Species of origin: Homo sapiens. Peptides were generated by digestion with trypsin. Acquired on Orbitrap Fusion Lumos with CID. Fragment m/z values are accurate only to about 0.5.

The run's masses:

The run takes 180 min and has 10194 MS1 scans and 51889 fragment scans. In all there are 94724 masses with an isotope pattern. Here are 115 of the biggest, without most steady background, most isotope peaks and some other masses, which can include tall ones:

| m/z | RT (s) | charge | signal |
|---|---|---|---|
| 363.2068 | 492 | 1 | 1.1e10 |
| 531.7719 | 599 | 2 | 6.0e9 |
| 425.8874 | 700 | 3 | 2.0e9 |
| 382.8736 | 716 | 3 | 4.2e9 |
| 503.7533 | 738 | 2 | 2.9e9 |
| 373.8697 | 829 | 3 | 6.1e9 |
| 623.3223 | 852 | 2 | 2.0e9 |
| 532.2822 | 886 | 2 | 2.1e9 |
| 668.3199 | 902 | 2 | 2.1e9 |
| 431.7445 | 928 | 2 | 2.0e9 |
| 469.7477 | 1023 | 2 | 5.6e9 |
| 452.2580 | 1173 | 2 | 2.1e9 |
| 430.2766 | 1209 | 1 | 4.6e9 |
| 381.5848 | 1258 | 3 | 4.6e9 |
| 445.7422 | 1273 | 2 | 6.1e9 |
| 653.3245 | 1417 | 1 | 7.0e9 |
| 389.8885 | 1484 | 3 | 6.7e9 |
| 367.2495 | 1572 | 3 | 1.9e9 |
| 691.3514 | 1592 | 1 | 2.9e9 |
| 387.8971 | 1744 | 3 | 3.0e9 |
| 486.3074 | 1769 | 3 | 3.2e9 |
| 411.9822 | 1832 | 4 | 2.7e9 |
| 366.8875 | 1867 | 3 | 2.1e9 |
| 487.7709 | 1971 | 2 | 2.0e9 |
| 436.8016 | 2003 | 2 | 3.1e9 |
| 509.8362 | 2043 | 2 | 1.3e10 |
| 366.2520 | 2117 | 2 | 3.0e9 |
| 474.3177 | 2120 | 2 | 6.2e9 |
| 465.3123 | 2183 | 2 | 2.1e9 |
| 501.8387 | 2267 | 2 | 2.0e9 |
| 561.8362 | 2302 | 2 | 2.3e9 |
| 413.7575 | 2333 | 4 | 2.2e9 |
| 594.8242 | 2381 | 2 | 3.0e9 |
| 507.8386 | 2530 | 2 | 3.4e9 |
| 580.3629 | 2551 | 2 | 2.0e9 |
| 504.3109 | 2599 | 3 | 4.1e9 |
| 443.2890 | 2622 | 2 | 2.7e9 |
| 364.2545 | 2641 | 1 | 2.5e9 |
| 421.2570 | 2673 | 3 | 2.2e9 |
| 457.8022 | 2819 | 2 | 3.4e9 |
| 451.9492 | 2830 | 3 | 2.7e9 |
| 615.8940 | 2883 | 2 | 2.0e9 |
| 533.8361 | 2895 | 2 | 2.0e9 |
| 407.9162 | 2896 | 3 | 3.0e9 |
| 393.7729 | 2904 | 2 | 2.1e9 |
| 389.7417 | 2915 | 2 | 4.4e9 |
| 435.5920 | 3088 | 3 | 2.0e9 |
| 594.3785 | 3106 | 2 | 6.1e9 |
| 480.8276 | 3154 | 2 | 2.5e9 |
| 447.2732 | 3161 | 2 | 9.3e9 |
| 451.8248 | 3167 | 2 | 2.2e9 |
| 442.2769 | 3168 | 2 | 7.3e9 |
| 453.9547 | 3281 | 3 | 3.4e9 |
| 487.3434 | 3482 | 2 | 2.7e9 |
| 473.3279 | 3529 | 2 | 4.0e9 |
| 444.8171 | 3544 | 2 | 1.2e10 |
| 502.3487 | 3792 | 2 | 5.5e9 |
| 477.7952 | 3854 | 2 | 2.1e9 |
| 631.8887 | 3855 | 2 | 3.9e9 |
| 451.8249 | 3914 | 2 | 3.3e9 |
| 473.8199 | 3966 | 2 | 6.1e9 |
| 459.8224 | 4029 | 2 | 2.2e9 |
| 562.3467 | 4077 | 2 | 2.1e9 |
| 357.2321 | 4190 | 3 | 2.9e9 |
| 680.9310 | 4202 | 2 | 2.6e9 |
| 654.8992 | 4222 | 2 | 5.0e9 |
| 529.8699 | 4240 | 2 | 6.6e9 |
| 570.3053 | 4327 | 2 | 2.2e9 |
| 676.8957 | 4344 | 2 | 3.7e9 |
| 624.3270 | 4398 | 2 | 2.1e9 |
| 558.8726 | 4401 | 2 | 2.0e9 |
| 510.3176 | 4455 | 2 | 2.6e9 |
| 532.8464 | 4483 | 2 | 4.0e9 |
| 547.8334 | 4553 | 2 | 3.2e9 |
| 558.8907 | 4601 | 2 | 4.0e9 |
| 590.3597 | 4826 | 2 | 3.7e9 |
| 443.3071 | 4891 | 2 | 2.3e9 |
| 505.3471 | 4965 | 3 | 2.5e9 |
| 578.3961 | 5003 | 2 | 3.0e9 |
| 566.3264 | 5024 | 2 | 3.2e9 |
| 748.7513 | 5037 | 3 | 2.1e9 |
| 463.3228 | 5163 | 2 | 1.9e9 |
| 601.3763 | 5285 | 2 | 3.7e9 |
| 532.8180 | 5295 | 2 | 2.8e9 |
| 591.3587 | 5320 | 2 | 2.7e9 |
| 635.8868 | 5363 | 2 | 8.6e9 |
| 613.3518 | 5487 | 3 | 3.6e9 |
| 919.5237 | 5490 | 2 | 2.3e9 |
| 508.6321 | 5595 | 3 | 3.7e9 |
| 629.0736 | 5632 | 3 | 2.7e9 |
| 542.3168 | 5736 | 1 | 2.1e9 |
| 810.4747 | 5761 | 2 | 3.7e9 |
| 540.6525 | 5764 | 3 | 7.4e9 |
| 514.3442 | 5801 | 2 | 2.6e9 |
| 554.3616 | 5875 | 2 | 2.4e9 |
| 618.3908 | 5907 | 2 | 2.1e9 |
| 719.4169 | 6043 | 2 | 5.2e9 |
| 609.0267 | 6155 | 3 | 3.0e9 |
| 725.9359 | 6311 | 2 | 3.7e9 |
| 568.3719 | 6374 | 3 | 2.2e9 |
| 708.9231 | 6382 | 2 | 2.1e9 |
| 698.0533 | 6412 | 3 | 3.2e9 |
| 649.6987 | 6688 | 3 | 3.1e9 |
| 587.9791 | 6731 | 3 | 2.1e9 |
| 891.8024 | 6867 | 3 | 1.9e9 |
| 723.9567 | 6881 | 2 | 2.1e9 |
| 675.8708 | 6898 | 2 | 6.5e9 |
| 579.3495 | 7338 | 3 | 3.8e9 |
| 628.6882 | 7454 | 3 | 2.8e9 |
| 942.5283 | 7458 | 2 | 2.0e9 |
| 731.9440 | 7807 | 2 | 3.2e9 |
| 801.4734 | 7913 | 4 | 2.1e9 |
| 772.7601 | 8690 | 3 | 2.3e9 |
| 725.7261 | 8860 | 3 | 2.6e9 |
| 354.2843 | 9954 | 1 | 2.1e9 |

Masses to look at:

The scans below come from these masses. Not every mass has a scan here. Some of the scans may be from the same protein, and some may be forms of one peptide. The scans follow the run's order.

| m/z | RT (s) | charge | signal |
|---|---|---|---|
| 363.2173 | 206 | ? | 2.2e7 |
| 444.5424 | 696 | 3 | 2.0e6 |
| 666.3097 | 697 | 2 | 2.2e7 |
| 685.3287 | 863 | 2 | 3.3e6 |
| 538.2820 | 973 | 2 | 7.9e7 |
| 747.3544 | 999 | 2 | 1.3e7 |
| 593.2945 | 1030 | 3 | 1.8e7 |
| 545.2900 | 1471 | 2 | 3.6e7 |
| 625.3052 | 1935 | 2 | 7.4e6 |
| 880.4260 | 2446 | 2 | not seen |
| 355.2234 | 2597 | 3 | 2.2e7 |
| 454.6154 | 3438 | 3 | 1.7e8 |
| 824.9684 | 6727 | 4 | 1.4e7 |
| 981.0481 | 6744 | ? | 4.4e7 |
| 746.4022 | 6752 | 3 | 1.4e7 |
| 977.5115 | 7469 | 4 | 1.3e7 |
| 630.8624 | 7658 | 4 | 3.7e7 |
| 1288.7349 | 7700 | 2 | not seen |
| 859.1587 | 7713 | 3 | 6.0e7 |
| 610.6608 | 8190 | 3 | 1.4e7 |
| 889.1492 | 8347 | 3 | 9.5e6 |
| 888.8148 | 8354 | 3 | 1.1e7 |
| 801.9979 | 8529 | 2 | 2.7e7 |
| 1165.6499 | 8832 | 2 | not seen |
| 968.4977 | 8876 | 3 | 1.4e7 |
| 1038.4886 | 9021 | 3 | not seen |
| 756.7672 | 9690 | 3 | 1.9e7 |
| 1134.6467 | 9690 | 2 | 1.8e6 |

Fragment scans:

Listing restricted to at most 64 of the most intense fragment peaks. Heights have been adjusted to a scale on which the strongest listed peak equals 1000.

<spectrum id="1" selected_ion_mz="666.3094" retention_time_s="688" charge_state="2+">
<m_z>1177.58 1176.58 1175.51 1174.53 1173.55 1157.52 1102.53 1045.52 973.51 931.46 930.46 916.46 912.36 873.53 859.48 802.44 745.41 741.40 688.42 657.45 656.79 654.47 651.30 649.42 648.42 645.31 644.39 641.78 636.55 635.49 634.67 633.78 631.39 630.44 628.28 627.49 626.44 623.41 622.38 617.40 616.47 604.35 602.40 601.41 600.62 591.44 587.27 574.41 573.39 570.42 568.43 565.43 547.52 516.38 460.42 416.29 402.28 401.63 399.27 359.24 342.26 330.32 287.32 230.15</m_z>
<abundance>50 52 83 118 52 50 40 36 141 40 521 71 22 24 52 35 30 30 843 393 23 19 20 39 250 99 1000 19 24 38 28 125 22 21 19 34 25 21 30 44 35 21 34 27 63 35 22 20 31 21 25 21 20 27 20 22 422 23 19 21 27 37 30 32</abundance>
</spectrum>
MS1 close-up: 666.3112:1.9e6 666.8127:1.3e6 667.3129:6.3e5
Labelled peaks: 644.39 y8, 688.42 b6, 930.46 y12, 402.28 b2, 657.45 parent-H2O++, 973.51 b11, 645.31 y8 isotope, 916.46 b10, 859.48 b9, 1157.52 b13, 931.46 y12 isotope, 1045.52 y13, 802.44 b8, 573.39 b5, 287.32 b1, 741.40 y9-H2O, 745.41 b7, 516.38 b4, 342.26 y3-NH3, 626.44 y8-H2O, 873.53 y11, 416.29 y4, 587.27 y7, 570.42 y7-NH3, 359.24 y3, 399.27 y4-NH3
Best candidate: [+229.1629]-GDGGGDGGGGGPSR
Assignment confidence: near certain, 99%
Protein: Ubiquitin carboxyl-terminal hydrolase 24 (USP24, Q9UPU5)

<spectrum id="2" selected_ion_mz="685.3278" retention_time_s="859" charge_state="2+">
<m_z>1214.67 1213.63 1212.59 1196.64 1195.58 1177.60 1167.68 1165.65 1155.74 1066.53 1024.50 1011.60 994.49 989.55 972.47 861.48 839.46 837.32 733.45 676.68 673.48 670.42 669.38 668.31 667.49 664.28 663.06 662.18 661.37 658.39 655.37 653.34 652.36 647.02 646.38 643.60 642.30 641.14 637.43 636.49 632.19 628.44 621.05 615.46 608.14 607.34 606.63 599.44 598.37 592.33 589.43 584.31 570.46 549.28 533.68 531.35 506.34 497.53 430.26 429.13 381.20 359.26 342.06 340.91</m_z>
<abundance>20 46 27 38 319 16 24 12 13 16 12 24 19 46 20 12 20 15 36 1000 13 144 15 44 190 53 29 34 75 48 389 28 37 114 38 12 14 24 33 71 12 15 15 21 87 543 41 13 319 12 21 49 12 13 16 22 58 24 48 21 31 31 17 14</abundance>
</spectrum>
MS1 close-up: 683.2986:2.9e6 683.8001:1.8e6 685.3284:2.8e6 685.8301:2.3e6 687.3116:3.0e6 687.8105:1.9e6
Labelled peaks: 676.68 parent-H2O++, 1195.58 b9, 636.49 y6, 989.55 y9, 1196.64 b9 isotope, 733.45 y7, 381.20 b1, 1167.68 a9, 531.35 y5-H2O, 972.47 y9-NH3
Best candidate: [+229.1629]-EQQPSSASER with a sodium ion in place of a proton (+21.982 Da); the site is not settled
Assignment confidence: very likely, 90%
Protein: Nucleoprotein TPR (TPR, P12270)

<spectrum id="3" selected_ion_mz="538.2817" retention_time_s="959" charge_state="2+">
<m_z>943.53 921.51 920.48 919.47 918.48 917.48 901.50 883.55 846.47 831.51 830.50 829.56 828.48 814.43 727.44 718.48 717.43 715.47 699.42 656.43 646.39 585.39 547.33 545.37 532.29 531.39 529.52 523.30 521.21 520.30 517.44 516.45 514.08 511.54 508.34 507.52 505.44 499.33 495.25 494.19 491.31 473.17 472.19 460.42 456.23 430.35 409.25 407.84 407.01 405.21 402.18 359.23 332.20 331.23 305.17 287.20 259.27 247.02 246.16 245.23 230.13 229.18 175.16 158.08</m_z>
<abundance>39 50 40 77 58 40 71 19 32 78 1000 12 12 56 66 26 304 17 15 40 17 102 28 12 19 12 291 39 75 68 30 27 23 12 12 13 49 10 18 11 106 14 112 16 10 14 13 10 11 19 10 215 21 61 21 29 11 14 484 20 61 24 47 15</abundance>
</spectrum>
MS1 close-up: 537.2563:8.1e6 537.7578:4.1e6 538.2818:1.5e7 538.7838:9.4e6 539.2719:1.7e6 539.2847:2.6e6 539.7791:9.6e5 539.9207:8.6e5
Labelled peaks: 830.50 b6, 246.16 y2, 717.43 y7, 529.52 parent-H2O++, 359.23 b1, 831.51 b6 isotope, 901.50 b7, 331.23 a1, 175.16 y1, 547.33 b3, 718.48 y7 isotope, 229.18 y2-NH3
Best candidate: [+229.1629]-ETSPADAR
Assignment confidence: very likely, 90%
Close rivals: [+229.1629]-EPEAASSR - long shot, 5%
Protein: Rho guanine nucleotide exchange factor 1 (ARHGEF1, Q92888)

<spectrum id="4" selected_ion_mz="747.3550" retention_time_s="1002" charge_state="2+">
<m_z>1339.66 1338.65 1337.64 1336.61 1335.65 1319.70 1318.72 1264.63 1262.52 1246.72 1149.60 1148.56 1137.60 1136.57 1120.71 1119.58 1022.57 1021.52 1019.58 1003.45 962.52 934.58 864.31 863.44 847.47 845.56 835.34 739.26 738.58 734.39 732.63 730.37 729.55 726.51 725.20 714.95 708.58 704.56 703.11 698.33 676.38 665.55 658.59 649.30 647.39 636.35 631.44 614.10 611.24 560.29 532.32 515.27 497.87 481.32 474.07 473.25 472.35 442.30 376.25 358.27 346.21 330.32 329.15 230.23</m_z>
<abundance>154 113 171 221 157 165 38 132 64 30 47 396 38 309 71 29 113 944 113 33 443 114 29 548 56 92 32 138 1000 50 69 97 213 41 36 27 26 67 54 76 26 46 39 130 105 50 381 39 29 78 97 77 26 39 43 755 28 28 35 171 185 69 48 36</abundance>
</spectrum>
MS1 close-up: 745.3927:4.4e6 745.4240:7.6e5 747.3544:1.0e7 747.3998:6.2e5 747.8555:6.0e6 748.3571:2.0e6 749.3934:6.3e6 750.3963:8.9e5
Labelled peaks: 738.58 parent-H2O++, 1021.52 y10, 473.25 b2, 863.44 b6, 962.52 b7, 1148.56 b9, 631.44 y6, 1136.57 y11, 346.21 y3, 358.27 b1, 1319.70 b11, 934.58 y9, 1019.58 b8, 1022.57 y10 isotope, 647.39 b4, 532.32 y5 or a3, 845.56 b6-H2O, 560.29 b3, 515.27 y5-NH3, 330.32 a1, 1262.52 b10, 847.47 y8, 734.39 b5, 329.15 y3-NH3, 1149.60 b9 isotope, 474.07 b2 isotope, 1137.60 y11 isotope, 1003.45 y10-H2O, 1119.58 y11-NH3, 864.31 b6 isotope
Best candidate: [+229.1629]-QDSSSEVGENGR
Assignment confidence: near certain, 99%
Protein: Ubiquitin carboxyl-terminal hydrolase 24 (USP24, Q9UPU5)

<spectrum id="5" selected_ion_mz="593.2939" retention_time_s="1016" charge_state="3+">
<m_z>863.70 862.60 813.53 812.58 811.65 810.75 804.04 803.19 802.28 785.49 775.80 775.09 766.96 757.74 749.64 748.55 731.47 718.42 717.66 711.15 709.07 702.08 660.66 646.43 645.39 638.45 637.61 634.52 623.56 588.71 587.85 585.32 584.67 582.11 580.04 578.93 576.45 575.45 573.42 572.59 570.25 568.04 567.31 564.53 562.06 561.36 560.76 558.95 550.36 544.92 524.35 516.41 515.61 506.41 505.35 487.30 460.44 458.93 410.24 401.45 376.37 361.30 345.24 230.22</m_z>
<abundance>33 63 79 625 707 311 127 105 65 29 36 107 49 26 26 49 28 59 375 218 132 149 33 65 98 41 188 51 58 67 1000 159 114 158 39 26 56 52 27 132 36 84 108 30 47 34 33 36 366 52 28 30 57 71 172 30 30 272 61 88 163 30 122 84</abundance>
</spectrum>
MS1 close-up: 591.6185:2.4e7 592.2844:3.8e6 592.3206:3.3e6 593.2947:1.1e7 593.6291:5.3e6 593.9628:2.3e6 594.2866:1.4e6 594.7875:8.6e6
Labelled peaks: 717.66 y10++, 458.93 b6++, 637.61 b9++, 505.35 y2, 376.37 y1, 702.08 b10++, 345.24 b1, 567.31 y7++, 645.39 b4, 401.45 b5++, 230.22 b2++, 506.41 y2 isotope, 862.60 y5, 634.52 y3, 748.55 y4, 863.70 y5 isotope, 487.30 y2-H2O, 749.64 y4 isotope
Best candidate: [+229.1629]-DNGERDNNEEK[+229.1629]
Assignment confidence: near certain, 99%
Protein: WW domain-binding protein 11 (WBP11, Q9Y2W2)

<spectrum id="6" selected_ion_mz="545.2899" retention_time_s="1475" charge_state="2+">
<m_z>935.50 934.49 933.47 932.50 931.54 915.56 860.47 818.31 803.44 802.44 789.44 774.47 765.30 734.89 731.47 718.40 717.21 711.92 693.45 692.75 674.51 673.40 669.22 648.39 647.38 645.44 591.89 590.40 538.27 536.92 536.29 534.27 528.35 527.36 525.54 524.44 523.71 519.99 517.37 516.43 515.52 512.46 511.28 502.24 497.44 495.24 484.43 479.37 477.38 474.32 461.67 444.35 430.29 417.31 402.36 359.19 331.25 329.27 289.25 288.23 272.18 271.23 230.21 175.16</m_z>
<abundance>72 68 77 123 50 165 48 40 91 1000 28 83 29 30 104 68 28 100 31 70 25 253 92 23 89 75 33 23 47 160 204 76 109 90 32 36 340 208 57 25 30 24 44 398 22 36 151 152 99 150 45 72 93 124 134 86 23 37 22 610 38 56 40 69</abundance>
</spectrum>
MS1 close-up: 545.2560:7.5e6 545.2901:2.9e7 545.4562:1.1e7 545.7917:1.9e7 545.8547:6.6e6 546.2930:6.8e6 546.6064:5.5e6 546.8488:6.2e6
Labelled peaks: 802.44 b5, 288.23 y2, 673.40 b4, 536.29 parent-H2O++, 915.56 b6, 402.36 a2, 417.31 y3, 528.35 y4-H2O, 731.47 y6, 430.29 b2, 803.44 b5 isotope, 527.36 b3-NH3, 359.19 b1, 774.47 a5, 645.44 a4, 175.16 y1, 271.23 y2-NH3, 674.51 b4 isotope, 331.25 a1
Best candidate: [+229.1629]-EANEELR
Assignment confidence: very likely, 85%
Protein: Protein Hook homolog 2 (HOOK2, Q96ED9) (or a close relative)

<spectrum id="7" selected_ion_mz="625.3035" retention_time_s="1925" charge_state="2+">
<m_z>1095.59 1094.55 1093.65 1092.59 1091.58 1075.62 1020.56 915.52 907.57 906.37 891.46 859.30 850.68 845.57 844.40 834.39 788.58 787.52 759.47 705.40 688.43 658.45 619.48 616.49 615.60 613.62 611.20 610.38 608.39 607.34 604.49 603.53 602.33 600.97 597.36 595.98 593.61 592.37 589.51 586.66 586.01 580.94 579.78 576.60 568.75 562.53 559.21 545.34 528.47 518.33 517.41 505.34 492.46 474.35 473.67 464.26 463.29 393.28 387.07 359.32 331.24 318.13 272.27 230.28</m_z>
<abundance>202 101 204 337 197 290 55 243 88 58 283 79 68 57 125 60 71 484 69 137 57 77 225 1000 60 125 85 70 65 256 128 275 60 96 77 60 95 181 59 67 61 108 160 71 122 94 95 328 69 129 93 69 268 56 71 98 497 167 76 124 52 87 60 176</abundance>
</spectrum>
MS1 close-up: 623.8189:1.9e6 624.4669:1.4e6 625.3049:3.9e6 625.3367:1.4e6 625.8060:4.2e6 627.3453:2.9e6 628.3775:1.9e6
Labelled peaks: 616.49 parent-H2O++, 463.29 y4, 787.52 b5, 545.34 b3, 1075.62 b8, 891.46 y8, 915.52 b7, 592.37 y5, 705.40 y6, 844.40 b6, 359.32 b1, 464.26 y4 isotope, 517.41 a3, 318.13 y2-NH3, 658.45 b4, 788.58 b5 isotope, 759.47 a5, 834.39 y7, 688.43 y6-NH3, 845.57 b6 isotope, 331.24 a1
Best candidate: [+229.1629]-EGELEGAC[+57.0215]R
Assignment confidence: near certain, 99%
Protein: tRNA (carboxymethyluridine(34)-5-O)-methyltransferase ALKBH8 (ALKBH8, Q96BT7)

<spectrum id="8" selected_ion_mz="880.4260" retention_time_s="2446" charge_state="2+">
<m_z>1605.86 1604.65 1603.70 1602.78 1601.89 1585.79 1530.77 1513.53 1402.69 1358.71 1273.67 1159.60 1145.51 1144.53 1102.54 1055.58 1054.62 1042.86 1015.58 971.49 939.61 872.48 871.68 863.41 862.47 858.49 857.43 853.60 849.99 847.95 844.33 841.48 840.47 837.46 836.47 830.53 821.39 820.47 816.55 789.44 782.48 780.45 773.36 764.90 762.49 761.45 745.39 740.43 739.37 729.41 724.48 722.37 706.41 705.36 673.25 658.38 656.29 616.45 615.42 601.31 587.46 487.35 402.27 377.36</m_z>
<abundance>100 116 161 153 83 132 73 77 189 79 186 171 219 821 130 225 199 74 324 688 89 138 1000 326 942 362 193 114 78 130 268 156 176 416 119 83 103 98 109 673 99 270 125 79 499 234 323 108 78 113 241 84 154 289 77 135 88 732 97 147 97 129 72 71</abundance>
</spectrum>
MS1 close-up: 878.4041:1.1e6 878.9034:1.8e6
Labelled peaks: 871.68 parent-H2O++, 1144.53 b8, 616.45 y6, 971.49 y9, 789.44 b5, 858.49 a6, 1015.58 b7, 745.39 y7, 761.45 a5, 1145.51 b8 isotope, 857.43 y8-NH3, 1402.69 y13, 1273.67 y12, 1159.60 y11, 601.31 b3, 658.38 b4, 1585.79 b13, 1102.54 y10, 487.35 b2
Best candidate: [+229.1629]-QENGMPEEPATTAR
Assignment confidence: near certain, 99%
Protein: Serine/threonine-protein kinase PAK 4 (PAK4, O96013)

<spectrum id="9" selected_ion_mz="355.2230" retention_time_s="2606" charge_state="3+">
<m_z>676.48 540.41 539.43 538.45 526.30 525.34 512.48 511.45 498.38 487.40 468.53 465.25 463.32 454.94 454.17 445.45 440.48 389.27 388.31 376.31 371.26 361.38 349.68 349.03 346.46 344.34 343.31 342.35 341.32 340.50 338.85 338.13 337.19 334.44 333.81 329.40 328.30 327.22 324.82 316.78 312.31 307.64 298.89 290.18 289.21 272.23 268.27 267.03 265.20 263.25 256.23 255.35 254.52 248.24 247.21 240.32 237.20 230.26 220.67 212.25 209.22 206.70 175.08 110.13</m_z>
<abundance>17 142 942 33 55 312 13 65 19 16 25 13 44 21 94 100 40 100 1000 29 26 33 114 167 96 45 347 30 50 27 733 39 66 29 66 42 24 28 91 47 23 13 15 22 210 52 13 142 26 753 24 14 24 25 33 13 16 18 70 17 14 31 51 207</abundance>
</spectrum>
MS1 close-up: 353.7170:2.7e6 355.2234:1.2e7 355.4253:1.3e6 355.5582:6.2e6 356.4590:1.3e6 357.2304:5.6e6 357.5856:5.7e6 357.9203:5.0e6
Labelled peaks: 388.31 y3, 539.43 b3, 263.25 y4++, 338.85 b4++, 343.31 b1, 525.34 y4, 289.21 y2, 110.13 H immonium, 540.41 b3 isotope, 389.27 y3 isotope, 445.45 b6++, 511.45 a3, 526.30 y4 isotope, 272.23 y2-NH3, 175.08 y1, 440.48 b2, 361.38 y6++, 371.26 y3-NH3, 676.48 b4
Best candidate: [+229.1629]-LPVHVNR
Assignment confidence: very likely, 85%
Close rivals: [+229.1629]-IPVHVNR - long shot, 15%
Protein: tRNA (carboxymethyluridine(34)-5-O)-methyltransferase ALKBH8 (ALKBH8, Q96BT7) (or a close relative)

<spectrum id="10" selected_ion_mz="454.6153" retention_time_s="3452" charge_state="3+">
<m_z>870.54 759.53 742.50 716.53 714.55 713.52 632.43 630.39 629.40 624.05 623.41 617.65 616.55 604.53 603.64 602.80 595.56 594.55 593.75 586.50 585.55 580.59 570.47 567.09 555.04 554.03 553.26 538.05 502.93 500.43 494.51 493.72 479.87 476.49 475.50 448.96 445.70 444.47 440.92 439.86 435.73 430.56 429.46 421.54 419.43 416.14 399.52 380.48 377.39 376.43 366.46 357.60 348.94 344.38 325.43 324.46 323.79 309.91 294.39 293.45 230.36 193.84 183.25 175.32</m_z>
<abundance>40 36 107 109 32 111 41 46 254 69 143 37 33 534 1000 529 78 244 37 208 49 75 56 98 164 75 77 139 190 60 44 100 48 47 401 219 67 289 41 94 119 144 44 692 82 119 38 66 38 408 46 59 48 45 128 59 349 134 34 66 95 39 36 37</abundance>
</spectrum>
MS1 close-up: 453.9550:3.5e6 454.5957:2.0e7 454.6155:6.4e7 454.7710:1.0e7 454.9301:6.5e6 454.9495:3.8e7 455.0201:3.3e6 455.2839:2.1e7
Labelled peaks: 603.64 y3, 376.43 y1, 475.50 y2, 323.79 b3++, 444.47 b5++, 629.40 b3-NH3, 448.96 parent-H2O+++, 586.50 y3-NH3, 716.53 y4, 493.72 b6++, 380.48 b4++, 500.43 b2-NH3, 585.55 y3-H2O, 476.49 y2 isotope, 630.39 b3-NH3 isotope, 377.39 y1 isotope, 759.53 b4
Best candidate: [+229.1629]-RMEIQVK[+229.1629]
Assignment confidence: near certain, 98%
Protein: Nucleoprotein TPR (TPR, P12270)

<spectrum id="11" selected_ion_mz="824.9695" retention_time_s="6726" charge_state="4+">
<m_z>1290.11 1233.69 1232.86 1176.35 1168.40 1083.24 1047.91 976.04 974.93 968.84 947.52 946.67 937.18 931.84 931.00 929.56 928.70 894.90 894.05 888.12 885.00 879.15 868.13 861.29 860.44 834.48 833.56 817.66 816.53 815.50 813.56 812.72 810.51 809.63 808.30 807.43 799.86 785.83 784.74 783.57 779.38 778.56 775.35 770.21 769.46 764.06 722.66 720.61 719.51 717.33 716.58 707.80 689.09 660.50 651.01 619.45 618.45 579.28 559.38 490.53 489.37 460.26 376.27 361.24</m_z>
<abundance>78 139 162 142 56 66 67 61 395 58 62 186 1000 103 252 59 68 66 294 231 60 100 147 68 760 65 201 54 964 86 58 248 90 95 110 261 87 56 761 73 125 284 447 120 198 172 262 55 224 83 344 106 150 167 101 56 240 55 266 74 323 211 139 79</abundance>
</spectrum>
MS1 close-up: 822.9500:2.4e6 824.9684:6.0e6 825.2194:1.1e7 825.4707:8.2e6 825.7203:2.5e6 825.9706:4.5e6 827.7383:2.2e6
Labelled peaks: 937.18 b19+++, 784.74 b15+++, 860.44 b17+++, 489.37 y2, 894.05 b18+++, 722.66 b14+++, 618.45 y3, 719.51 y4, 833.56 y5, 946.67 y6, 1232.86 b16++, 689.09 b13+++, 868.13 b10++, 1176.35 b15++, 376.27 y1, 651.01 b12+++, 815.50 y5-H2O, 490.53 y2 isotope, 928.70 y6-H2O, 1083.24 b14++, 834.48 y5 isotope, 947.52 y6 isotope, 619.45 y3 isotope, 720.61 y4 isotope
Best candidate: [+229.1629]-RLEQEK[+229.1629]ELLHSQNTWLNTELK[+229.1629]
Assignment confidence: near certain, 99%
Protein: Nucleoprotein TPR (TPR, P12270)

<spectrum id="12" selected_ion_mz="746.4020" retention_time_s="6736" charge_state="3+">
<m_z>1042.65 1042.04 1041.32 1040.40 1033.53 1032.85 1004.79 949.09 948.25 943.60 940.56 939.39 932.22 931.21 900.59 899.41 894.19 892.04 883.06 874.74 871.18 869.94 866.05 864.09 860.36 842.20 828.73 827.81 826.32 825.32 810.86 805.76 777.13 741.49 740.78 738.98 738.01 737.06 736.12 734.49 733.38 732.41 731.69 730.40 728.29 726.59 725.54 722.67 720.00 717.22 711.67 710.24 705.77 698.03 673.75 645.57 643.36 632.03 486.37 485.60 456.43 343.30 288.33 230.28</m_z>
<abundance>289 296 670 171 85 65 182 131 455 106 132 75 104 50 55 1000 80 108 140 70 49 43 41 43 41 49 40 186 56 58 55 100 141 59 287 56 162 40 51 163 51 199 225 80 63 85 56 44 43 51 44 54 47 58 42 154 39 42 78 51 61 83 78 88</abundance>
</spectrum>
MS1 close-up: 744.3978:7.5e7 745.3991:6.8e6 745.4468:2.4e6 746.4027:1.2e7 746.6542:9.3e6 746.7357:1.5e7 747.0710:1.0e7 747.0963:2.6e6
Labelled peaks: 948.25 y14++, 740.78 parent-H2O+++, 732.41 y4, 827.81 y12++, 777.13 y11++, 343.30 b1, 728.29 y10++, 456.43 b2, 733.38 y4 isotope, 643.36 y8++
Best candidate: [+229.1629]-IIQTPGLWESENQNK[+229.1629] plus a sodium ion in place of a proton (+21.982 Da), site not determined
Assignment confidence: very likely, 90%
Protein: Ras-related protein Rab-18 (RAB18, Q9NP72)

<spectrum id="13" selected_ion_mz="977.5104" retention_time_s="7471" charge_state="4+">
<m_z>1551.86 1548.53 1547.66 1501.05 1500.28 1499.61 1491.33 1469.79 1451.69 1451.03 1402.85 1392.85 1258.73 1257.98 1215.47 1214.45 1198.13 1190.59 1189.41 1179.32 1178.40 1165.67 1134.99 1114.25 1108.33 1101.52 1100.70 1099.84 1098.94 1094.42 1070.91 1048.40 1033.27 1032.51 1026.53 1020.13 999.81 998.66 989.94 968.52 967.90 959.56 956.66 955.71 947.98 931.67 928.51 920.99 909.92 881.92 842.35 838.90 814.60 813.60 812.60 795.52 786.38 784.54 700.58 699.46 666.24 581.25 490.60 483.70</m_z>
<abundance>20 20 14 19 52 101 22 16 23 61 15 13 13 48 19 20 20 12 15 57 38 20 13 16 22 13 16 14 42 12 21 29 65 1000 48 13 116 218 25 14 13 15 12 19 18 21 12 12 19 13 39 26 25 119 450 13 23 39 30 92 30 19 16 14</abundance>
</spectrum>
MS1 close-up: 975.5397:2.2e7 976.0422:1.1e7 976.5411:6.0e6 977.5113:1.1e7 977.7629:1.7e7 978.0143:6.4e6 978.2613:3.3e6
Labelled peaks: 1032.51 y22+++, 812.60 b6, 998.66 y12++, 813.60 b6 isotope, 1499.61 y21++, 699.46 b5, 1257.98 y17++, 1098.94 y14++, 784.54 a6, 700.58 b5 isotope, 1048.40 y13++, 838.90 y17+++, 786.38 y15+++, 1491.33 b23++
Best candidate: [+229.1629]-AIVDALPPPC[+57.0215]ESAC[+57.0215]TVPTDVDK[+229.1629]WFHHQK[+229.1629] at M+1
Assignment confidence: toss-up, 45%
Close rivals: [+229.1629]-AIVDALPPPC[+57.0215]ESAC[+57.0215]TVPTDVDK[+229.1629]WFHHQ[+0.9840]K[+229.1629] - toss-up, 40%
Protein: Inorganic pyrophosphatase (PPA1, Q15181)

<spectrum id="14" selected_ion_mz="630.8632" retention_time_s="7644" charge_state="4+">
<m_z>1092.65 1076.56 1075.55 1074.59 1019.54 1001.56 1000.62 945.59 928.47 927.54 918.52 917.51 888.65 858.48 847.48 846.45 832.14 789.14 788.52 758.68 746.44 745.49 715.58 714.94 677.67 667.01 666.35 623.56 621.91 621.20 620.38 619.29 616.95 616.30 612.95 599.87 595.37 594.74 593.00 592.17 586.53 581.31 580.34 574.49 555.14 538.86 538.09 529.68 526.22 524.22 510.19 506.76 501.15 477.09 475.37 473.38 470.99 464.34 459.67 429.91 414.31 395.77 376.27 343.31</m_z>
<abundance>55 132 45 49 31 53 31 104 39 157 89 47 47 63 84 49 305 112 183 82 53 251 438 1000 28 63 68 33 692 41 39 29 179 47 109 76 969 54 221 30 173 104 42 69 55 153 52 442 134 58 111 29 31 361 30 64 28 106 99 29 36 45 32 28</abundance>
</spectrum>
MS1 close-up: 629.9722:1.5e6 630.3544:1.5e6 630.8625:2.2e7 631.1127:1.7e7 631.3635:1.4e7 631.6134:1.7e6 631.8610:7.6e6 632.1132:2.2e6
Labelled peaks: 788.52 b13++, 586.53 y3, 927.54 y7-H2O, 945.59 y7, 758.68 b5, 888.65 y6, 928.47 y7-H2O isotope, 376.27 y1, 343.31 b1
Best candidate: [+229.1629]-LSWAAAAGRLDLVGSSQPIK[+229.1629] and a sodium ion in place of a proton (+21.982 Da), position not fixed by the fragments
Assignment confidence: very likely, 90%
Protein: Ubiquitin carboxyl-terminal hydrolase 24 (USP24, Q9UPU5)

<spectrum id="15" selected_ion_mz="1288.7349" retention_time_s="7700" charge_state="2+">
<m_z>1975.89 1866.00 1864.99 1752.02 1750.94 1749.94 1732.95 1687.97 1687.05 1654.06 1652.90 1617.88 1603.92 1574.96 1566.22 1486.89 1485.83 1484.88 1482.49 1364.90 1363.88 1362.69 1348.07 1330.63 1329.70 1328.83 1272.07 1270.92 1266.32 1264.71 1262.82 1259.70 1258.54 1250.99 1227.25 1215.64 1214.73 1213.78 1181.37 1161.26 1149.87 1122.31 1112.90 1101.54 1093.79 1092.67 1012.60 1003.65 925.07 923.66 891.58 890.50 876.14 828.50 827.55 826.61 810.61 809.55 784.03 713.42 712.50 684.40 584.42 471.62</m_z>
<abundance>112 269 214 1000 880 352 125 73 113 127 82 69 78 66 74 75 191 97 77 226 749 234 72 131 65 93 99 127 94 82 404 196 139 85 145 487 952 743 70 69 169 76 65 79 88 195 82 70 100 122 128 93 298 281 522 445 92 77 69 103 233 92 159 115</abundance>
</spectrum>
Labelled peaks: 1363.88 b11, 1213.78 y8, 827.55 b5, 1749.94 y14, 828.50 b5 isotope, 1866.00 y15 isotope, 712.50 b4, 1364.90 b11 isotope, 1864.99 y15, 1092.67 b8, 584.42 b3, 1732.95 y14-NH3, 1687.05 b14, 713.42 b4 isotope, 1484.88 y11, 890.50 y5, 1328.83 y9, 810.61 b5-NH3, 684.40 a4, 1093.79 b8 isotope, 1652.90 y13, 809.55 b5-H2O, 1687.97 b14 isotope, 1329.70 y9 isotope
Best candidate: [+229.1629]-QLLQN[+0.9840]PPAGVDPIIWEQAK[+229.1629]
Assignment confidence: very likely, 85%
Protein: Nucleoporin p54 (NUP54, Q7Z3B4)

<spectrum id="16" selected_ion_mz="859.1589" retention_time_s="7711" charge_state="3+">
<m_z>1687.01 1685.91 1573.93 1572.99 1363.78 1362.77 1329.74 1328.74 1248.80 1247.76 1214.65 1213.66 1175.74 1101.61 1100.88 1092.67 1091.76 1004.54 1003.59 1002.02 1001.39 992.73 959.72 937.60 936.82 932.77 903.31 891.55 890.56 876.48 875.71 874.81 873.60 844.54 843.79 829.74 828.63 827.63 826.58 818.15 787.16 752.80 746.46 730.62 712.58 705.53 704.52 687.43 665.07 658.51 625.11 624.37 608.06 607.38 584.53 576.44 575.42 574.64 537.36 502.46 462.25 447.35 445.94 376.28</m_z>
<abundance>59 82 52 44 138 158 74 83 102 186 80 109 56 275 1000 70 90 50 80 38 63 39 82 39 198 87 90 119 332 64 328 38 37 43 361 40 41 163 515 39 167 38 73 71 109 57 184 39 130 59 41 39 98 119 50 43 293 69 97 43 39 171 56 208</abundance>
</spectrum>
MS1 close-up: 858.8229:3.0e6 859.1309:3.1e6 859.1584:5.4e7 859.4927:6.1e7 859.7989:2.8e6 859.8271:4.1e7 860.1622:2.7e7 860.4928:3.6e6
Compared with scan 15, this peptide measures about 1.00 Da lighter. Shared peaks include that scan's b3, b4, y5, y8 and y9.
Labelled peaks: 1100.88 b18++, 826.58 b5, 843.79 b14++, 890.56 y5, 875.71 y14++, 575.42 y3, 376.28 y1, 936.82 b15++, 1247.76 b10, 704.52 y4, 447.35 y2, 787.16 b13++, 827.63 b5 isotope, 1362.77 b11, 1363.78 b11 isotope, 665.07 y9++, 607.38 y8++, 891.55 y5 isotope, 712.58 b4, 1213.66 y8, 1248.80 b10 isotope, 1091.76 b8 or b18-H2O++, 932.77 y15++, 1328.74 y9, 1685.91 b14, 1003.59 y6, 1214.65 y8 isotope, 1329.74 y9 isotope, 730.62 b12++, 1001.39 b16++, 1687.01 b14 isotope, 445.94 y5++, 1573.93 b13 isotope, 584.53 b3, 1004.54 y6 isotope, 1572.99 b13, 502.46 y6++, 576.44 y3 isotope, 687.43 y4-NH3, 624.37 b10++, 818.15 y13-H2O++, 873.60 y5-NH3
Best candidate: [+229.1629]-QLLQNPPAGVDPIIWEQAK[+229.1629]
Assignment confidence: near certain, 99%
Protein: Nucleoporin p54 (NUP54, Q7Z3B4)

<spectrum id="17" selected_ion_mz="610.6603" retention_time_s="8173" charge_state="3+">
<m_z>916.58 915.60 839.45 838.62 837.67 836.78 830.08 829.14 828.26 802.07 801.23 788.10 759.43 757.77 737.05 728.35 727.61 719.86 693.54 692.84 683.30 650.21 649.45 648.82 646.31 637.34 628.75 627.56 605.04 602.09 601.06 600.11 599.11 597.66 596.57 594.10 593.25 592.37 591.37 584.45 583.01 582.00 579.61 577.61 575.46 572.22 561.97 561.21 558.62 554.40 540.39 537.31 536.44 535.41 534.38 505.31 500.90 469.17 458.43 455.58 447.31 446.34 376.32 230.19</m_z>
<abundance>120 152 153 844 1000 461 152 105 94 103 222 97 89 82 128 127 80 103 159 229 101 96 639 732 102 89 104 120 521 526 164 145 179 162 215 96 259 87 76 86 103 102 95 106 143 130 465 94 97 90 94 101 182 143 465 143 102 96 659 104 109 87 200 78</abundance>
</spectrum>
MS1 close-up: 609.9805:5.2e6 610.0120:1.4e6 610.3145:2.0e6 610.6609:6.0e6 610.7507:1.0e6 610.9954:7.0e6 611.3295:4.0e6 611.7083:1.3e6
Labelled peaks: none
Best candidate: unidentified

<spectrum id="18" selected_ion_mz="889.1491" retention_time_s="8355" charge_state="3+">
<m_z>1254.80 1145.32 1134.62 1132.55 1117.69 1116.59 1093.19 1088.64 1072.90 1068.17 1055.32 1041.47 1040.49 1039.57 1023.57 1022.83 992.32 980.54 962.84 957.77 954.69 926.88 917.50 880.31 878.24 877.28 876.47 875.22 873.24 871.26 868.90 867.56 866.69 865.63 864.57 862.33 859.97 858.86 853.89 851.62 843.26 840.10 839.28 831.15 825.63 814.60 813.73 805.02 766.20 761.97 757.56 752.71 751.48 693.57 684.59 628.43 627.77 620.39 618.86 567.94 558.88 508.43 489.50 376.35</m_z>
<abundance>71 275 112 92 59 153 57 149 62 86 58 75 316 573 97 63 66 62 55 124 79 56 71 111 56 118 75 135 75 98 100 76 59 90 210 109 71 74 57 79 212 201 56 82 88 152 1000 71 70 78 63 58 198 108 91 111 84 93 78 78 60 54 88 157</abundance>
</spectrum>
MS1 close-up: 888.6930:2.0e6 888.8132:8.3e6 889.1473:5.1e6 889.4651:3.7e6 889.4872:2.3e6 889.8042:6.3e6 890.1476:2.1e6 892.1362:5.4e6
Labelled peaks: 813.73 y13++, 1039.57 b8, 1040.49 b8 isotope, 1145.32 b20++, 864.57 y5, 751.48 y4, 376.35 y1, 1088.64 b19++, 957.77 b17++, 1134.62 y8, 620.39 y3, 865.63 y5 isotope, 489.50 y2, 954.69 y16++, 851.62 b15++, 567.94 y8++
Best candidate: [+229.1629]-EGLPMGPQPPPEANGVIMMLK[+229.1629] at M+1
Assignment confidence: near certain, 99%
Protein: CDK2-associated and cullin domain-containing protein 1 (CACUL1, Q86Y37)

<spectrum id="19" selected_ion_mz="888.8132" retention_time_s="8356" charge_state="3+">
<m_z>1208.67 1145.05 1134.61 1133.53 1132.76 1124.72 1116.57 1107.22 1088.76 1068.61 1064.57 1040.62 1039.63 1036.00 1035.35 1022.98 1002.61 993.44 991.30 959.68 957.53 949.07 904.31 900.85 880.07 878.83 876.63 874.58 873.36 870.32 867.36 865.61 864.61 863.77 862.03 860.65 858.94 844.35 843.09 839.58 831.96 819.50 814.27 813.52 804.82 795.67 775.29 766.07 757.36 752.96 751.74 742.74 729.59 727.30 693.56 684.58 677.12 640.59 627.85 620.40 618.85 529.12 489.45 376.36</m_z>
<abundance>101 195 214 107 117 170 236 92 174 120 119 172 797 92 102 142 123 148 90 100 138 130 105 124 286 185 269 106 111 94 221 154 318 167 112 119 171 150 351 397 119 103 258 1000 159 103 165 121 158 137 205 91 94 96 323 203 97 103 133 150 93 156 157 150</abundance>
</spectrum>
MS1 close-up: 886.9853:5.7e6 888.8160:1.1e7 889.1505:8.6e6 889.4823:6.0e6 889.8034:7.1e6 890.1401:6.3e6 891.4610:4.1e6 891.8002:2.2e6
Labelled peaks: 813.52 y13++, 1039.63 b8, 864.61 y5, 1134.61 y8, 1088.76 b19++, 1040.62 b8 isotope, 489.45 y2, 865.61 y5 isotope, 620.40 y3, 376.36 y1, 957.53 b17++, 766.07 b13++, 1068.61 y18++
Best candidate: [+229.1629]-EGLPMGPQPPPEANGVIMMLK[+229.1629]
Assignment confidence: near certain, 99%
Protein: CDK2-associated and cullin domain-containing protein 1 (CACUL1, Q86Y37)

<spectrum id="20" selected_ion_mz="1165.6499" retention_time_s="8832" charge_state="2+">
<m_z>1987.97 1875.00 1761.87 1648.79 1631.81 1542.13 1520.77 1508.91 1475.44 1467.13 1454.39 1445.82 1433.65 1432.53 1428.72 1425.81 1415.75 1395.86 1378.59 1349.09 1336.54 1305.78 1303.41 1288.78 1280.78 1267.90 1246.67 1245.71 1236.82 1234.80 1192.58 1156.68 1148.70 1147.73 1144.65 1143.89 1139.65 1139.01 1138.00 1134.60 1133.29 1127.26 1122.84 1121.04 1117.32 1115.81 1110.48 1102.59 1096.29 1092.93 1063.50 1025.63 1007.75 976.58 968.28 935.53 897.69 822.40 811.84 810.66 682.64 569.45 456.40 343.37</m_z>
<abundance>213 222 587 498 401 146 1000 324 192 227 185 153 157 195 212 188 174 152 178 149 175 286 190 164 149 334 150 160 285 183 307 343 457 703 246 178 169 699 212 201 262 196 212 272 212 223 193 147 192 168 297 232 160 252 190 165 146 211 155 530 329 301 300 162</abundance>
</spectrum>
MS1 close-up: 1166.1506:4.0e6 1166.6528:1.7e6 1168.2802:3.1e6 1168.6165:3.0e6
Labelled peaks: 1520.77 y12, 1761.87 y14, 810.66 b5, 1648.79 y13, 1631.81 y13-NH3, 1156.68 parent-H2O++, 1267.90 b9, 682.64 b4, 1508.91 b11, 1192.58 y9, 569.45 b3, 456.40 b2, 1063.50 y8, 1305.78 y10, 1025.63 b7, 1875.00 y15, 1987.97 y16, 822.40 y6, 1415.75 y11-H2O, 935.53 y7, 343.37 b1, 1007.75 b7-H2O, 811.84 b5 isotope, 1395.86 b10, 897.69 b6
Best candidate: [+229.1629]-LLLLQSQLEQLQEENFR
Assignment confidence: near certain, 99%
Protein: Protein Hook homolog 2 (HOOK2, Q96ED9)

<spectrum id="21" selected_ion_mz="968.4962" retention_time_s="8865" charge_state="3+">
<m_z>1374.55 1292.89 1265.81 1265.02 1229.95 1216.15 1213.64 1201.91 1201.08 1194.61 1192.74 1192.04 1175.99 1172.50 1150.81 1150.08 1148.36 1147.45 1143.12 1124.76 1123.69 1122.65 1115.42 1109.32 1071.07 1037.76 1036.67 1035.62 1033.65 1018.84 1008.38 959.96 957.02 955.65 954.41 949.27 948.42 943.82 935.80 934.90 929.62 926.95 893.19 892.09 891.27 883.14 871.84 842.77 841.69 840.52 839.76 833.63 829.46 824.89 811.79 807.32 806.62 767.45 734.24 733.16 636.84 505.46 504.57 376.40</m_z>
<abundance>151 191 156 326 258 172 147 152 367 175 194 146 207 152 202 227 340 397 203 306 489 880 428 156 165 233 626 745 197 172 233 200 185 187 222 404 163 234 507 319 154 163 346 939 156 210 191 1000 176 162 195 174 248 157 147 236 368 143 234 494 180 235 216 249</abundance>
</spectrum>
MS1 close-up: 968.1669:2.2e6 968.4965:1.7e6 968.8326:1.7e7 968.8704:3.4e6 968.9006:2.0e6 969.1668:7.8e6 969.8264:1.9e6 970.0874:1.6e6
Labelled peaks: 842.77 y13++, 1122.65 y8, 1035.62 y7, 935.80 y15++, 733.16 b11++, 1123.69 y8 isotope, 806.62 b12++, 1201.08 b20++, 1265.02 b21++, 934.90 b15++, 376.40 y1, 829.46 b5, 504.57 y2, 871.84 y14++, 1292.89 y10
Best candidate: [+229.1629]-NWAEVFGEGNMFAVSPVSTFQK[+229.1629]
Assignment confidence: very likely, 90%
Protein: Ubiquitin carboxyl-terminal hydrolase 24 (USP24, Q9UPU5)

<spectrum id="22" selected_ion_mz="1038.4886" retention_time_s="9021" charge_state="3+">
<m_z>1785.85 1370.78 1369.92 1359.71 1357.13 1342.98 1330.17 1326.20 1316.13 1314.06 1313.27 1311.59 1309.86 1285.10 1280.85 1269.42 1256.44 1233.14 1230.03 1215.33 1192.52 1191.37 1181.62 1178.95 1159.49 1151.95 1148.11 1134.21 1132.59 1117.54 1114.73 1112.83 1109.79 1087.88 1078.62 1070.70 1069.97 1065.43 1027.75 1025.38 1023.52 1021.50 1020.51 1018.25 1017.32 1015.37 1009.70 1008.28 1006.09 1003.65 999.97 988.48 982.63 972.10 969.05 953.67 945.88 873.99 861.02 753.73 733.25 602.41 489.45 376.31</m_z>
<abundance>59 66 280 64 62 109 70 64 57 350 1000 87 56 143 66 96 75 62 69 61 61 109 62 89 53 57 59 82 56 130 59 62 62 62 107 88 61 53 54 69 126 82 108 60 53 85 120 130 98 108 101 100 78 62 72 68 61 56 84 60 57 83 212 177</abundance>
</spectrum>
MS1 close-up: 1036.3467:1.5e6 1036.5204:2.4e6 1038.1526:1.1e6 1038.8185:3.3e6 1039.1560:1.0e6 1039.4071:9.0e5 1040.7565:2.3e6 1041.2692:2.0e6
Labelled peaks: 1313.27 b21++, 1369.92 y20++ or b22++, 489.45 y2, 376.31 y1, 1191.37 y17++, 988.48 y6, 602.41 y3, 1256.44 b20++, 1025.38 b8, 1109.79 y16++, 1785.85 b14, 733.25 b6
Best candidate: [+42.0106]-ADFDEIYEEEEDEERALEEQLLK[+229.1629]
Assignment confidence: very likely, 90%
Protein: Cysteine-rich hydrophobic domain-containing protein 2 (CHIC2, Q9UKJ5)

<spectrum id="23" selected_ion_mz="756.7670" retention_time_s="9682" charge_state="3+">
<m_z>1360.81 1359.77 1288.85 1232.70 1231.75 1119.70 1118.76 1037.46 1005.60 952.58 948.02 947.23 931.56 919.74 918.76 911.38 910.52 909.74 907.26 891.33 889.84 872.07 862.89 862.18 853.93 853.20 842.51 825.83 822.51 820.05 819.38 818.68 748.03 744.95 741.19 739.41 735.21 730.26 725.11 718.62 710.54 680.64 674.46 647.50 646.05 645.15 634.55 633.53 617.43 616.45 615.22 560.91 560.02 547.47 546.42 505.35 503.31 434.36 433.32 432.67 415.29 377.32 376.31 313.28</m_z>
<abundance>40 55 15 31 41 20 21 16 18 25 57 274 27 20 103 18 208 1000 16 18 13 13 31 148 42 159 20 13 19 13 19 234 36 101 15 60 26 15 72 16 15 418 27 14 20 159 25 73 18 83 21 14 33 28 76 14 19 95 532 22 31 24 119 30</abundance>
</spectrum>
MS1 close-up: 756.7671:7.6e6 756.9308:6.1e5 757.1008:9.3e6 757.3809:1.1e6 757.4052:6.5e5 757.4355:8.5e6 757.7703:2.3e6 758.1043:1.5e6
Labelled peaks: 909.74 b14-H2O++ or y6, 433.32 y2, 680.64 b10++, 947.23 b15++, 818.68 b12++, 853.20 b13-H2O++, 645.15 b9++, 862.18 b13++, 376.31 y1, 918.76 b14++, 744.95 b11-H2O++, 434.36 y2 isotope, 616.45 b8++ or y4-NH3, 546.42 y3, 633.53 y4, 1359.77 b10, 1231.75 b8, 1360.81 b10 isotope, 415.29 y2-H2O, 1232.70 b8 isotope, 547.47 y3 isotope, 634.55 y4 isotope, 377.32 y1 isotope, 1118.76 b7, 1005.60 b6
Best candidate: [+229.1629]-ELQLEYLLGAFESLGK[+229.1629]
Assignment confidence: near certain, 99%
Protein: Proteasome adapter and scaffold protein ECM29 (ECPAS, Q5VYK3)

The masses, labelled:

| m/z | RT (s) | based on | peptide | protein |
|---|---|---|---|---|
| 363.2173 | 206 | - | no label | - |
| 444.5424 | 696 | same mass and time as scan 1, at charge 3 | [+229.1629]-GDGGGDGGGGGPSR | USP24 |
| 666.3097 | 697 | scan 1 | [+229.1629]-GDGGGDGGGGGPSR | USP24 |
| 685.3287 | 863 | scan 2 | [+229.1629]-EQQPSSASER plus a sodium ion in place of a proton (+21.982 Da), site not determined | TPR |
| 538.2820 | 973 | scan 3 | [+229.1629]-ETSPADAR | ARHGEF1 |
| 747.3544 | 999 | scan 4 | [+229.1629]-QDSSSEVGENGR | USP24 |
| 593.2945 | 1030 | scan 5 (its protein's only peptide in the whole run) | [+229.1629]-DNGERDNNEEK[+229.1629] | WBP11 (rests on one peptide) |
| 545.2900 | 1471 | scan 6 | [+229.1629]-EANEELR | HOOK2 (or a close relative) |
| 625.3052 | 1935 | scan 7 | [+229.1629]-EGELEGAC[+57.0215]R | ALKBH8 |
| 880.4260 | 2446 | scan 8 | [+229.1629]-QENGMPEEPATTAR | PAK4 |
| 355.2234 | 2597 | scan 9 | [+229.1629]-LPVHVNR | ALKBH8 (or a close relative) |
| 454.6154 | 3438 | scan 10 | [+229.1629]-RMEIQVK[+229.1629] | TPR |
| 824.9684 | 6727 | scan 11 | [+229.1629]-RLEQEK[+229.1629]ELLHSQNTWLNTELK[+229.1629] | TPR |
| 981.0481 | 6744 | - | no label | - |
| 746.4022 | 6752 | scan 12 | [+229.1629]-IIQTPGLWESENQNK[+229.1629] with a sodium ion in place of a proton (+21.982 Da) (unlocalised) | RAB18 |
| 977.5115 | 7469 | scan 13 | [+229.1629]-AIVDALPPPC[+57.0215]ESAC[+57.0215]TVPTDVDK[+229.1629]WFHHQK[+229.1629] at M+1 (uncertain) | PPA1 |
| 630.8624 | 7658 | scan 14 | [+229.1629]-LSWAAAAGRLDLVGSSQPIK[+229.1629] with a sodium ion in place of a proton (+21.982 Da) (unlocalised) | USP24 |
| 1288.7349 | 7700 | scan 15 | [+229.1629]-QLLQN[+0.9840]PPAGVDPIIWEQAK[+229.1629] | NUP54 |
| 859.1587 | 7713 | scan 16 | [+229.1629]-QLLQNPPAGVDPIIWEQAK[+229.1629] | NUP54 |
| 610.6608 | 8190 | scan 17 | no label | - |
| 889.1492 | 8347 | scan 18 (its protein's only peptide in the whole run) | [+229.1629]-EGLPMGPQPPPEANGVIMMLK[+229.1629] at M+1 | CACUL1 (rests on one peptide) |
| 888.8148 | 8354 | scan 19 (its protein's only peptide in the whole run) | [+229.1629]-EGLPMGPQPPPEANGVIMMLK[+229.1629] | CACUL1 (rests on one peptide) |
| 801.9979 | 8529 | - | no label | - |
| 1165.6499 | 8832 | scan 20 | [+229.1629]-LLLLQSQLEQLQEENFR | HOOK2 |
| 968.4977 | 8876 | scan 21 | [+229.1629]-NWAEVFGEGNMFAVSPVSTFQK[+229.1629] | USP24 |
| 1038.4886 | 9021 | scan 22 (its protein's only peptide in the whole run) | [+42.0106]-ADFDEIYEEEEDEERALEEQLLK[+229.1629] | CHIC2 (rests on one peptide) |
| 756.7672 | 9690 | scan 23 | [+229.1629]-ELQLEYLLGAFESLGK[+229.1629] | ECPAS |
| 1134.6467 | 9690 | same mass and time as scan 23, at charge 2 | [+229.1629]-ELQLEYLLGAFESLGK[+229.1629] | ECPAS |

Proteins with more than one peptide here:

- Scans 1, 4, 14 and 21: 4 peptides of Ubiquitin carboxyl-terminal hydrolase 24 (USP24, Q9UPU5). These scans cover residues 72-85, 254-275, 1337-1356 and 1923-1934 of its 2620 residues.
- Scans 2, 10 and 11: 3 peptides of Nucleoprotein TPR (TPR, P12270). These scans cover residues 182-202, 488-494 and 2056-2065 of its 2363 residues.
- Scans 6 and 20: 2 peptides of Protein Hook homolog 2 (HOOK2, Q96ED9). These scans cover residues 238-254 and 416-422 of its 719 residues. 1 of the peptides could also come from a close relative.
- Scans 7 and 9: 2 peptides of tRNA (carboxymethyluridine(34)-5-O)-methyltransferase ALKBH8 (ALKBH8, Q96BT7). These scans cover residues 578-584 and 632-640 of its 664 residues. 1 of the peptides could also come from a close relative.